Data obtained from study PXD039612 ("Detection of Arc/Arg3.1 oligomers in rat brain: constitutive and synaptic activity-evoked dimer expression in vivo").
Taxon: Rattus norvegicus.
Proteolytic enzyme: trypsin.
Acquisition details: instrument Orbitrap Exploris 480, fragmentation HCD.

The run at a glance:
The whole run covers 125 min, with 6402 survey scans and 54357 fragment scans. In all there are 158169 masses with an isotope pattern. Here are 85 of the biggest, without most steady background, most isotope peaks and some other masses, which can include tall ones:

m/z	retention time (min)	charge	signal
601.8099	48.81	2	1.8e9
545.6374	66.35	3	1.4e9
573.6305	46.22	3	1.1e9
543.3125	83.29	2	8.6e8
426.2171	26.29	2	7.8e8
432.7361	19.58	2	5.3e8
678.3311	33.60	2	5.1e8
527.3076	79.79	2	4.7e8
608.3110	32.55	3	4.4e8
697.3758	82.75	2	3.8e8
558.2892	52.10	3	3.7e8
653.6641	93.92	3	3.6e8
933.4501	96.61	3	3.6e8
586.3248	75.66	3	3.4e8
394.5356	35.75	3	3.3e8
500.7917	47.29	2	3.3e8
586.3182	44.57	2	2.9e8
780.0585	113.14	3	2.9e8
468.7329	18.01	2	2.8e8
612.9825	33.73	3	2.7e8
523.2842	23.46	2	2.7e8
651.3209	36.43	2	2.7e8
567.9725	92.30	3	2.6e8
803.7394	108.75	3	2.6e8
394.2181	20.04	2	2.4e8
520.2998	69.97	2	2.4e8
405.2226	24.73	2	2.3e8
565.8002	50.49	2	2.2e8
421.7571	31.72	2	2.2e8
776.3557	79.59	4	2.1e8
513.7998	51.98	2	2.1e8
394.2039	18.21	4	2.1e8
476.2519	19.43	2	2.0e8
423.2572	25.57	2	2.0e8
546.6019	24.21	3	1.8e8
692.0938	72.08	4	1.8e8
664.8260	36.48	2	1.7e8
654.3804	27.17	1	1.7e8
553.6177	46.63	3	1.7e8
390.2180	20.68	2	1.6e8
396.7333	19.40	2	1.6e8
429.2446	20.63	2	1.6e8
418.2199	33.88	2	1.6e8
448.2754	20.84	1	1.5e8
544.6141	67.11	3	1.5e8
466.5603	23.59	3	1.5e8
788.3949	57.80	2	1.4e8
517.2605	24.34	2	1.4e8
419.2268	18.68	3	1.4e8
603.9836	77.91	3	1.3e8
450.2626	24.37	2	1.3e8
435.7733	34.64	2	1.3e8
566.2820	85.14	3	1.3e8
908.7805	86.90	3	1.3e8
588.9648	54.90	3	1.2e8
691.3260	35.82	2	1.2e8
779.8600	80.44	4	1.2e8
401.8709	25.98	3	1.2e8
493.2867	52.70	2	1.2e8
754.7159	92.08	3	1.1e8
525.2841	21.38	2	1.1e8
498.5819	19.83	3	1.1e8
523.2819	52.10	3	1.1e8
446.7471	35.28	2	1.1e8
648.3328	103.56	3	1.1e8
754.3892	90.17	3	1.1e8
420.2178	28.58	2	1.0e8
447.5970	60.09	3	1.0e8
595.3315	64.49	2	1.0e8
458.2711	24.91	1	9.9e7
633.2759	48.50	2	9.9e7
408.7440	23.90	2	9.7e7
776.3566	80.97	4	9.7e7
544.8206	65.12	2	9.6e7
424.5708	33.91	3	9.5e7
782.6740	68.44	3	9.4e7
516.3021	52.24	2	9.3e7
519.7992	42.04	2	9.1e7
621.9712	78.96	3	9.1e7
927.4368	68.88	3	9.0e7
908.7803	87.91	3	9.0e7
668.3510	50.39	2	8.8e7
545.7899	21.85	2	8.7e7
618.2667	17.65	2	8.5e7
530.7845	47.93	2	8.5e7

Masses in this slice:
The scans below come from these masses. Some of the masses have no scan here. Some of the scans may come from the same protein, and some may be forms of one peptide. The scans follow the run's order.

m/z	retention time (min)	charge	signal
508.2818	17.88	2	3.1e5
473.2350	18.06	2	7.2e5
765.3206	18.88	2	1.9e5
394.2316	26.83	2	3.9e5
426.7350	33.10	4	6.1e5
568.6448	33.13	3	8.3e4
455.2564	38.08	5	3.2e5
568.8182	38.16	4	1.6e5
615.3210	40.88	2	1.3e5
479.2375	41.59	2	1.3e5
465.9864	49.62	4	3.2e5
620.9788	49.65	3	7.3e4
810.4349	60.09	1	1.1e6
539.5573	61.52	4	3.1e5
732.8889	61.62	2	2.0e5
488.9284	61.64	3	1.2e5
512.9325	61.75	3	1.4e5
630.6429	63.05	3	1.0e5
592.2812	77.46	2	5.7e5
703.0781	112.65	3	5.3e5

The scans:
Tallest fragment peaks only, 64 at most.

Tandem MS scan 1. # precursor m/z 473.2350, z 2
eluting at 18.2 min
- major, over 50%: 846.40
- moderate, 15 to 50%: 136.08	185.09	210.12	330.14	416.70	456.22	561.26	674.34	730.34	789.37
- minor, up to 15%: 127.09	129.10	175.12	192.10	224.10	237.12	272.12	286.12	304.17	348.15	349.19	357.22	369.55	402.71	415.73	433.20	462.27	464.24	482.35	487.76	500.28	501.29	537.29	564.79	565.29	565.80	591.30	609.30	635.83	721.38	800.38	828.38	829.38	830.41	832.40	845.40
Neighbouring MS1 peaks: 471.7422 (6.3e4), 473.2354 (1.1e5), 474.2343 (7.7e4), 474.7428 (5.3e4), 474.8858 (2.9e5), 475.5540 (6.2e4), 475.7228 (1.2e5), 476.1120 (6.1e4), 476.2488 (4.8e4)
Annotation: 129.10 is a2, 175.12 is y1, 272.12 is b3, 304.17 is y2, 433.20 is y3, 561.26 is y4, 674.34 is y5, 789.37 is y6, 828.38 is y7-H2O, 829.38 is y7-NH3, 846.40 is y7
Top candidate: VGDLQEER (high, 99%)

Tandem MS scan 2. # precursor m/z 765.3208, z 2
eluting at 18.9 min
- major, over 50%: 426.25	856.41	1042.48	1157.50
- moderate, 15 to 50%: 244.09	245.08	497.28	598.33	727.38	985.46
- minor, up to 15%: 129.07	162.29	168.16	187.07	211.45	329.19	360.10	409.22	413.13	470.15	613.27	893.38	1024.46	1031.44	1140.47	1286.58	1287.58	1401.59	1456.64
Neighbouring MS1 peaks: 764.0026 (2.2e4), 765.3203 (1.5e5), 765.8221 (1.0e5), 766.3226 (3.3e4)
Annotation: 129.07 is b2, 187.07 is int(AD), 244.09 is b3, 245.08 is int(DE), 329.19 is y3, 360.10 is int(DED), 409.22 is y4-NH3, 426.25 is y4, 470.15 is b5-H2O, 497.28 is y5, 598.33 is y6, 727.38 is y7, 856.41 is y8, 985.46 is y9, 1024.46 is y10-H2O, 1042.48 is y10, 1140.47 is y11-NH3, 1157.50 is y11, 1401.59 is y13
Top candidate: GADEDGEEETAPGPR (high, 99%)

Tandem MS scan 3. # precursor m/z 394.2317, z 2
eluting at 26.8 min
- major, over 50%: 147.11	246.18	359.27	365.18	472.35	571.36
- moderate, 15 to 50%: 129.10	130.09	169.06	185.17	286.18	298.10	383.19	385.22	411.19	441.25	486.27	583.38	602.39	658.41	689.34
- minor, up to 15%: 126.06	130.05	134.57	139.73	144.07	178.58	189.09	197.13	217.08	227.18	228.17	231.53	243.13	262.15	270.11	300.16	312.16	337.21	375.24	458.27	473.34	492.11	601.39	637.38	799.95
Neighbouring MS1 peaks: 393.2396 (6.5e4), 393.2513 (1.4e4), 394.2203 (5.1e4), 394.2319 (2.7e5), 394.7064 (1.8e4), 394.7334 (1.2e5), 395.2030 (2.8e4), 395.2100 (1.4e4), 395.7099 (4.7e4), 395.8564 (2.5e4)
Annotation: 129.10 is y1-H2O, 130.09 is y1-NH3, 147.11 is y1, 169.06 is b2-H2O, 227.18 is int(LL), 228.17 is y2-H2O, 243.13 is int(EL), 246.18 is y2, 298.10 is b3-H2O, 359.27 is y3, 411.19 is b4-H2O, 472.35 is y4, 583.38 is y5-H2O, 601.39 is y5, 658.41 is y6
Top candidate: EGELLVK (high, 99%)

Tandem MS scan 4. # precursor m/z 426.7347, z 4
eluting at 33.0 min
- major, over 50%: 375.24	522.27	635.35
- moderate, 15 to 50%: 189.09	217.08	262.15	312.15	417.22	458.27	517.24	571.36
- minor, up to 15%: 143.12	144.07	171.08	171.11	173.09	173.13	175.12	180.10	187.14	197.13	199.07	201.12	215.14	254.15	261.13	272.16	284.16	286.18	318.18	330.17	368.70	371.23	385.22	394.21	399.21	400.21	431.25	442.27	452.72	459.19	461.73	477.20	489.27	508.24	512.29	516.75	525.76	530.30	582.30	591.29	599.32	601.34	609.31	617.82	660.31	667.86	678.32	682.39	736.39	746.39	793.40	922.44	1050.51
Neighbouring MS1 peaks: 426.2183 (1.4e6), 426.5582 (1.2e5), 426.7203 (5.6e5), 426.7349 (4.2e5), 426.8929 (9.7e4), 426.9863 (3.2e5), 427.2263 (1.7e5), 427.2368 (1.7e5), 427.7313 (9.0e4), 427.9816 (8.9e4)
Annotation: 173.13 is a2, 175.12 is y1, 201.12 is b2, 254.15 is b3-H2O, 272.16 is b3, 368.70 is y6++, 371.23 is b4, 399.21 is y3, 452.72 is y8-H2O++, 461.73 is y8++, 512.29 is y4, 516.75 is y9-H2O++, 517.24 is y9-NH3++, 525.76 is y9++, 582.30 is y10++, 599.32 is y5, 609.31 is y11-NH3++, 617.82 is y11++, 736.39 is y6, 793.40 is y7, 922.44 is y8, 1050.51 is y9
Top candidate: VTAVVALQEGHSLSHR (high, 99%)
Probably mixed in: DTLM(ox)ISR [z=2] - 217.08 is b2, 262.15 is y2, 330.17 is b3, 375.24 is y3, 477.20 is b4, 522.27 is y4, 635.35 is y5

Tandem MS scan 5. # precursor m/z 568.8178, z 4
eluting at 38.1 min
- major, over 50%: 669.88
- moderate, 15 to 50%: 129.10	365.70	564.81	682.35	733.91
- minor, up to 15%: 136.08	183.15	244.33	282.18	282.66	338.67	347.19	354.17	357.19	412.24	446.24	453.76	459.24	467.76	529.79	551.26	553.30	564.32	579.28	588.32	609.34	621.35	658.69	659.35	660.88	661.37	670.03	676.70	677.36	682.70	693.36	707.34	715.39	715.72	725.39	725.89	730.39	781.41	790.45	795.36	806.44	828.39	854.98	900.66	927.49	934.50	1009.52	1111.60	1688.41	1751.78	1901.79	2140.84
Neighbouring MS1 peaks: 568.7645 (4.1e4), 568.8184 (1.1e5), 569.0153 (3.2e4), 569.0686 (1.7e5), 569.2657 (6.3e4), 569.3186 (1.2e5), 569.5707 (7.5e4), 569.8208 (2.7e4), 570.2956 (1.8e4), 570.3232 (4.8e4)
Annotation: 282.18 is b3-NH3, 282.66 is b6++, 338.67 is b7-NH3++, 347.19 is b7++, 357.19 is y6-NH3++, 365.70 is y6++, 446.24 is y4, 459.24 is b9-NH3++, 467.76 is b9++, 564.32 is b6, 564.81 is y10++, 621.35 is y11++, 658.69 is y18+++, 660.88 is y12-H2O++, 661.37 is y12-NH3++, 669.88 is y12++, 693.36 is b7, 715.39 is y20+++, 725.39 is y13-NH3++, 725.89 is y13-NH3++ M+1, 730.39 is y6, 733.91 is y13++, 790.45 is y14++, 806.44 is b8, 828.39 is y7-NH3, 854.98 is y15++, 934.50 is b9, 1111.60 is y10-NH3
Top candidate: KVAAGHELQPLAIVDQRPSSR (high, 99%)

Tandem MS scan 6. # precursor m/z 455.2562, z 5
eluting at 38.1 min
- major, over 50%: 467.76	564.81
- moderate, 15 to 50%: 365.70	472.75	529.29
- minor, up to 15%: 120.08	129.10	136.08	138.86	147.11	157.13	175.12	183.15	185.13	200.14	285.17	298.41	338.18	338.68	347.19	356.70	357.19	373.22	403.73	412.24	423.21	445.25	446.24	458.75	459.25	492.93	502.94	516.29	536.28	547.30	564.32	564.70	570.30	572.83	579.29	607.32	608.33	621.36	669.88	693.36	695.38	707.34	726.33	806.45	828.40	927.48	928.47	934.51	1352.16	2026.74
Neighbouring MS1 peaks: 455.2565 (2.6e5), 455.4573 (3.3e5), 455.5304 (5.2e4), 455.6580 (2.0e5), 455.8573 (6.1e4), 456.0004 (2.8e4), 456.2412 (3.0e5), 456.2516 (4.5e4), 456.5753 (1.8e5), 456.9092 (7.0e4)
Same neutral mass as scan 5, at another charge and at about the same time. The peaks in common include that scan's b8, b9, b9++, y4, y6++, y10++, y11++ and y12++.
Annotation: 157.13 is int(LA-CO), 175.12 is y1, 185.13 is int(LA), 285.17 is int(QR), 338.18 is b7-H2O++, 338.68 is b7-NH3++, 347.19 is b7++, 356.70 is y6-H2O++, 357.19 is y6-NH3++, 365.70 is y6++, 403.73 is b8++, 423.21 is y7++, 446.24 is y4, 458.75 is b9-H2O++, 459.25 is b9-NH3++, 467.76 is b9++, 472.75 is y8++, 516.29 is b10++, 529.29 is y9++, 547.30 is b6-NH3, 564.32 is b6, 564.81 is y10++, 572.83 is b11++, 621.36 is y11++, 669.88 is y12++, 806.45 is b8, 828.40 is y7-NH3, 934.51 is b9
Top candidate: KVAAGHELQPLAIVDQRPSSR (high, 99%)

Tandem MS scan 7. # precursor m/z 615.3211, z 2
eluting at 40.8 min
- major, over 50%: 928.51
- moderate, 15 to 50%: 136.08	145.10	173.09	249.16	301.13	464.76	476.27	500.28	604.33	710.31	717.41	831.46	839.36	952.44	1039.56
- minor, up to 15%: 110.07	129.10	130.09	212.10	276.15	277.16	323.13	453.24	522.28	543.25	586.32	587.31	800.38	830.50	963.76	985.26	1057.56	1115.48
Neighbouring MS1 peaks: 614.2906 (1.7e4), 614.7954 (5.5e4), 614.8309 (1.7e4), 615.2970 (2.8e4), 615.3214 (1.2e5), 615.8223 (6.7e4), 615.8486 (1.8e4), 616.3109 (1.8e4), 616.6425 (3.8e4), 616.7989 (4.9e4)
Annotation: 129.10 is y1-H2O, 130.09 is y1-NH3, 145.10 is a2, 173.09 is b2, 212.10 is int(PN), 276.15 is y2, 453.24 is int(PNLQ), 464.76 is y8++, 476.27 is y4, 586.32 is y5-H2O, 587.31 is y5-NH3, 604.33 is y5, 717.41 is y6, 831.46 is y7, 928.51 is y8, 1039.56 is y9-H2O, 1057.56 is y9
Top candidate: TAEPNLQSLEK (high, 99%)

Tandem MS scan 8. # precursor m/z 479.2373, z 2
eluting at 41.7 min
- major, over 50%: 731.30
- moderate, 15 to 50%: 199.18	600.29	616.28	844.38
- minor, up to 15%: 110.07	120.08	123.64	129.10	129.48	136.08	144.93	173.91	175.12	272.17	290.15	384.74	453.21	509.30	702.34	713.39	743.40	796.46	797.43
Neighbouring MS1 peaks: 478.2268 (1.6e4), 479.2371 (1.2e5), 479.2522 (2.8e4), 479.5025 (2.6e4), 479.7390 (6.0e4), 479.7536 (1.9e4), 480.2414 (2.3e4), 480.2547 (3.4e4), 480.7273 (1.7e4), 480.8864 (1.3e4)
Annotation: 136.08 is imm. Y, 175.12 is y1, 199.18 is a2, 290.15 is y2, 453.21 is y3, 616.28 is y4, 731.30 is y5, 844.38 is y6
Top candidate: LLDYYDR (high, 99%)

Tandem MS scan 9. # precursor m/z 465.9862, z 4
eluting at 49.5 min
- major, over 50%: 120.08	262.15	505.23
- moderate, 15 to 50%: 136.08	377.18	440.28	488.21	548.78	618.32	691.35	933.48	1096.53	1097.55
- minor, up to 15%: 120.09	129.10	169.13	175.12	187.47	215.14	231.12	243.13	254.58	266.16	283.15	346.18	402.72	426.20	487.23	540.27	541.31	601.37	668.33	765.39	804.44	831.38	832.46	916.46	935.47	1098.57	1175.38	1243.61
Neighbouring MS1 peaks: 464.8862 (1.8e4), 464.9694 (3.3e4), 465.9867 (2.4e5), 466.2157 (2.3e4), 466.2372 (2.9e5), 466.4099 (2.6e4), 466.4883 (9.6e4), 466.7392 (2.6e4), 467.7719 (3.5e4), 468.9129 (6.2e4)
Annotation: 120.08 is imm. F, 136.08 is imm. Y, 175.12 is y1, 231.12 is b6+++, 243.13 is int(LE), 262.15 is y2, 266.16 is b2, 346.18 is b6++, 377.18 is y3, 402.72 is b7++, 426.20 is int(PEAQ), 487.23 is y4-H2O, 488.21 is y4-NH3, 505.23 is y4, 540.27 is b9-NH3++, 548.78 is b9++, 618.32 is y5, 691.35 is b6, 765.39 is y6, 804.44 is b7, 916.46 is b8-NH3, 933.48 is b8, 1096.53 is b9, 1243.61 is b10
Top candidate: KHPEAQLEYFIQDSR (high, 99%)

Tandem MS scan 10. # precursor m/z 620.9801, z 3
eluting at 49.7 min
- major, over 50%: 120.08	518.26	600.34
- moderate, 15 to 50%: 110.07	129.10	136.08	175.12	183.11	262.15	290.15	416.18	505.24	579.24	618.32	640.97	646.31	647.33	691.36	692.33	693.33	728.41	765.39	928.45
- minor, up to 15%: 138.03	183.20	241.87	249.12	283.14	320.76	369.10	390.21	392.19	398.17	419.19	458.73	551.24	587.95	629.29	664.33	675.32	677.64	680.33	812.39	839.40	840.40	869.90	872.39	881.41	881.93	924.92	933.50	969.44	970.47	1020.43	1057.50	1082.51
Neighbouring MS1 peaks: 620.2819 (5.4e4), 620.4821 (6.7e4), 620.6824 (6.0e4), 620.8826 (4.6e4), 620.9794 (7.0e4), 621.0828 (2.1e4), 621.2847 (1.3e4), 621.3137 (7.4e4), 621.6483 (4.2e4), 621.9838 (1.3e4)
The same neutral mass as scan 9, at another charge and at about the same time. Recurring here: that scan's b6, y1, y2, y4, y5 and y6.
Annotation: 110.07 is imm. H, 120.08 is imm. F, 136.08 is imm. Y, 175.12 is y1, 262.15 is y2, 458.73 is b8-NH3++, 505.24 is y4, 618.32 is y5, 691.36 is b6, 765.39 is y6, 928.45 is y7, 1057.50 is y8
Top candidate: KHPEAQLEYFIQDSR (high, 99%)

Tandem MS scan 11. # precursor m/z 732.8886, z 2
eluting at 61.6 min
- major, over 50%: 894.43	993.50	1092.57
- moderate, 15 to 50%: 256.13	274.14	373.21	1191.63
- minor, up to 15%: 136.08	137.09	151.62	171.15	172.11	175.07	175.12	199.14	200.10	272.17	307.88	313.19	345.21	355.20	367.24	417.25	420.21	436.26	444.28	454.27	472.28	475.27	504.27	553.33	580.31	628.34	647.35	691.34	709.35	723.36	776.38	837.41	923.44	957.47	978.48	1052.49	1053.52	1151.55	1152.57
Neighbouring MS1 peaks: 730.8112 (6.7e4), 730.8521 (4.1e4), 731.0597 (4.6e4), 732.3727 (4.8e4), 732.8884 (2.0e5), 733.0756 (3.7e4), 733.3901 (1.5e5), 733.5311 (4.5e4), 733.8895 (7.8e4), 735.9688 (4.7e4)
Annotation: 136.08 is imm. Y, 171.15 is int(VV-CO), 175.07 is b2, 175.12 is y1, 199.14 is int(VV), 256.13 is b3-H2O, 274.14 is b3, 345.21 is a4, 355.20 is b4-H2O, 373.21 is b4, 417.25 is y3, 444.28 is a5, 454.27 is b5-H2O, 472.28 is b5, 553.33 is b6-H2O, 580.31 is y4, 691.34 is y5-H2O, 709.35 is y5, 837.41 is y6, 894.43 is y7, 993.50 is y8, 1092.57 is y9, 1191.63 is y10
Top candidate: SSVVVVGQEYLER (high, 99%)

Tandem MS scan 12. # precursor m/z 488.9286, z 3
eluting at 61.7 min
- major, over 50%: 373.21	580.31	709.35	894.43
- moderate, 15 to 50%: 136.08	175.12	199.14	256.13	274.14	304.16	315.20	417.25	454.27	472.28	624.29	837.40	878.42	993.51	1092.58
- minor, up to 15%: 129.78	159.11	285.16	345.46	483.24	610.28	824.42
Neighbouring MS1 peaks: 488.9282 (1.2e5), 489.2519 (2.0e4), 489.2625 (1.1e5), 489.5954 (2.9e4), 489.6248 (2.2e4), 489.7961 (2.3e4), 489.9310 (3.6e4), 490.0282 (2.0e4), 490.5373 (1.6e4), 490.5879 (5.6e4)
Same neutral mass as scan 11, in a different charge state and at about the same time. Shared peaks include scan 11's y1, y3, y4, y5, y6, y7, y8 and y9.
Annotation: 136.08 is imm. Y, 175.12 is y1, 199.14 is int(VV), 256.13 is b3-H2O, 274.14 is b3, 285.16 is int(VGQ), 304.16 is y2, 373.21 is b4, 417.25 is y3, 454.27 is b5-H2O, 472.28 is b5, 580.31 is y4, 709.35 is y5, 837.40 is y6, 894.43 is y7, 993.51 is y8, 1092.58 is y9
Top candidate: SSVVVVGQEYLER (high, 99%)

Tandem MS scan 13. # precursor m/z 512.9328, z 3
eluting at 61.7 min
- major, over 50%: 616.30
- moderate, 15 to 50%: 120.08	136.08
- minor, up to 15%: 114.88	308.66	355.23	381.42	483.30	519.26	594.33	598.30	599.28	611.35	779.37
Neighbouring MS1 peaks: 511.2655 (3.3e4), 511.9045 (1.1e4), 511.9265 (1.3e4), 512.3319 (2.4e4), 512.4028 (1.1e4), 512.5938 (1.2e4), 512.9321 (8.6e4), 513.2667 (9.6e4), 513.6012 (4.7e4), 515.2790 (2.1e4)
Annotation: 120.08 is imm. F, 136.08 is imm. Y, 308.66 is y5++, 355.23 is b3, 483.30 is b4, 519.26 is y4, 594.33 is b5-NH3, 598.30 is y5-H2O, 599.28 is y5-NH3, 611.35 is b5, 616.30 is y5, 779.37 is y6
Top candidate: QLLQQFYPSEQR (high, 99%)

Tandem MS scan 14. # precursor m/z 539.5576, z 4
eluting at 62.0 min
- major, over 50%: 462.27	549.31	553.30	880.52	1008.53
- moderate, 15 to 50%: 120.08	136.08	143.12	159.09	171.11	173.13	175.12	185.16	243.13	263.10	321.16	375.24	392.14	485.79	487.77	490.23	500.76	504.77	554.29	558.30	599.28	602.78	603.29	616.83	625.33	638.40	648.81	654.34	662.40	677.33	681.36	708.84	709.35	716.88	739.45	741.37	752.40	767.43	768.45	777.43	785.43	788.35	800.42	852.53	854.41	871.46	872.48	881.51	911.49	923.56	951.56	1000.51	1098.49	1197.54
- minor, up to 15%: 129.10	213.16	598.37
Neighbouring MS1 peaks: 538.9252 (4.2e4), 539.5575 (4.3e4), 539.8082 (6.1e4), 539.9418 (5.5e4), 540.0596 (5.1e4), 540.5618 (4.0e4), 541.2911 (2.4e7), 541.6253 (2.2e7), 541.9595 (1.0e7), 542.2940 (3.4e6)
Annotation: 129.10 is y1-H2O, 143.12 is a2, 171.11 is b2, 321.16 is y2, 504.77 is y9++, 553.30 is y10++, 654.34 is y5, 739.45 is b7, 741.37 is y6, 911.49 is y8, 1008.53 is y9
Top candidate: VALEGLRPTIPPGISPHVC(pam)K (low, 40%)

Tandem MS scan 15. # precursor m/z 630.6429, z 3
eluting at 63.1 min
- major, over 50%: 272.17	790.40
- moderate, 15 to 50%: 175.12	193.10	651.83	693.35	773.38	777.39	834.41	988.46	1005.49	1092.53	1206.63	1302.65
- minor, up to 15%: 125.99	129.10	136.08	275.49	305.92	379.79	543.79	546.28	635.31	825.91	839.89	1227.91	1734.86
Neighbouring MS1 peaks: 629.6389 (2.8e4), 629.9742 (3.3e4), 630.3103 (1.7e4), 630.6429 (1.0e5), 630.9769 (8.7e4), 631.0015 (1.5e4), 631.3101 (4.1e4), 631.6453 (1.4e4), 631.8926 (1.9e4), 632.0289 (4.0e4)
Annotation: 175.12 is y1, 546.28 is y4, 651.83 is y11++, 693.35 is y5, 773.38 is y6-NH3, 790.40 is y6, 988.46 is y8-NH3, 1005.49 is y8, 1092.53 is y9, 1302.65 is y11
Top candidate: LGSGSADPLSSQPFSFHR (fairly high, 90%)

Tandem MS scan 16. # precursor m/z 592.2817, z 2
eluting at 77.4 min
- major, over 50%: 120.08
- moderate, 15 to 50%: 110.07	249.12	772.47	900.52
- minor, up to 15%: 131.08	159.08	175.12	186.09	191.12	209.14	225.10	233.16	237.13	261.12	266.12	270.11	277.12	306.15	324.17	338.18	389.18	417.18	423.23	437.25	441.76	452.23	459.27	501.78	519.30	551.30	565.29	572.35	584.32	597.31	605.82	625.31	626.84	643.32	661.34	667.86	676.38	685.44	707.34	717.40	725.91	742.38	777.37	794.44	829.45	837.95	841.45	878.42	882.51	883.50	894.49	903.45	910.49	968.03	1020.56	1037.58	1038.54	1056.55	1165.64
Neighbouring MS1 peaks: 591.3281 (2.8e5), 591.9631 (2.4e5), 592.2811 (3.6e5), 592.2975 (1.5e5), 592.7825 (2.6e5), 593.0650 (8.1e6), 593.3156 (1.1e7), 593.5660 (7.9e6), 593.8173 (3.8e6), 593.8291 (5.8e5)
Annotation: 120.08 is imm. F, 131.08 is a2, 159.08 is b2, 175.12 is y1, 270.11 is int(PDG), 306.15 is b3, 389.18 is y6++, 565.29 is y4, 777.37 is y6, 878.42 is y7
Top candidate: SAFTPDGWFR (fairly high, 95%)
Probably mixed in: FESAFLSHVVSQHQSLLGNIR [z=4] - 277.12 is b2, 459.27 is y4, 572.35 is y5, 685.44 is y6, 772.47 is y7, 900.52 is y8, 1037.58 is y9, 1165.64 is y10

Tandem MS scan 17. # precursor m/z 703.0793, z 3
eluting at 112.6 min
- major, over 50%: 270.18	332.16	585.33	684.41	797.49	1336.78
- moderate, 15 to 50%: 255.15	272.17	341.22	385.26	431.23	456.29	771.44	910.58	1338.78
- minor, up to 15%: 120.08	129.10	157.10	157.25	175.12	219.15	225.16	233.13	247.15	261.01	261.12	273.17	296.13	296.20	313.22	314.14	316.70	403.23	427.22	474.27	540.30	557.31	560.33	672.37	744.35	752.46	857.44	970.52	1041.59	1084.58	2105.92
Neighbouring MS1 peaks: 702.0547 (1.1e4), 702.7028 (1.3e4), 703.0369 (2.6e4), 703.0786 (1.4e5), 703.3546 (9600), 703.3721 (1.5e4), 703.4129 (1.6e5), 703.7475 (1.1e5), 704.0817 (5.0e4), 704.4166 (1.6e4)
Annotation: 129.10 is a2, 157.10 is b2, 175.12 is y1, 233.13 is int(PY-CO), 255.15 is y2-NH3, 261.12 is int(PY), 270.18 is b3, 272.17 is y2, 296.13 is int(PSE-H2O), 313.22 is a4, 314.14 is int(PSE), 332.16 is int(APY), 341.22 is b4, 385.26 is y3, 427.22 is int(PSEL), 431.23 is int(PYAV), 456.29 is y4, 585.33 is y5, 672.37 is b7, 684.41 is y6, 771.44 is b8, 797.49 is y7, 910.58 is y8, 1084.58 is b11, 1336.78 is y12
Top candidate: GVLAPYAVPSELLLVEAIPR (high, 99%)

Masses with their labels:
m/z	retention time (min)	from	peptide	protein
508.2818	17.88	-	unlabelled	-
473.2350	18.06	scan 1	VGDLQEER	Acsf3
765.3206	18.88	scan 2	GADEDGEEETAPGPR	Ttyh3
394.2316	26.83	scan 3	EGELLVK	Acsf3
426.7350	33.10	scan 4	VTAVVALQEGHSLSHR	Acsf3
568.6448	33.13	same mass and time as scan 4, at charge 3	VTAVVALQEGHSLSHR	Acsf3
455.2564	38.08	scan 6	KVAAGHELQPLAIVDQRPSSR	Gja1
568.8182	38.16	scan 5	KVAAGHELQPLAIVDQRPSSR	Gja1
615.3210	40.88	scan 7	TAEPNLQSLEK	Ttyh3
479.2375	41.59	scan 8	LLDYYDR	Acsf3
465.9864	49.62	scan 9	KHPEAQLEYFIQDSR	Acsf3
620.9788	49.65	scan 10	KHPEAQLEYFIQDSR	Acsf3
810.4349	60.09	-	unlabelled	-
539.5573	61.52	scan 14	VALEGLRPTIPPGISPHVC(pam)K (only a guess)	Ilk, if the peptide is right
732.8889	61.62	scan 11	SSVVVVGQEYLER	Acsf3
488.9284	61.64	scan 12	SSVVVVGQEYLER	Acsf3
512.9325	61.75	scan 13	QLLQQFYPSEQR	Acsf3
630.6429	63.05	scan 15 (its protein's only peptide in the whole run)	LGSGSADPLSSQPFSFHR	Sntb1 (rests on one peptide)
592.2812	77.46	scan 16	SAFTPDGWFR	Acsf3
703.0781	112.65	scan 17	GVLAPYAVPSELLLVEAIPR	Acsf3

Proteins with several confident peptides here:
- Scans 1, 3, 4, 8, 9, 10, 11, 12, 13, 16 and 17: 9 peptides of Acyl-CoA synthetase family member 3 (Acsf3, D3ZUX7). These scans cover residues 173-180, 211-238, 383-389, 503-509, 526-535, 597-612, 620-639 and 649-660 of its 666 residues.
- Scans 2 and 7: 2 peptides of Protein tweety homolog (Ttyh3, A0A0G2K0W3). These scans cover residues 146-156 and 418-432 of its 526 residues.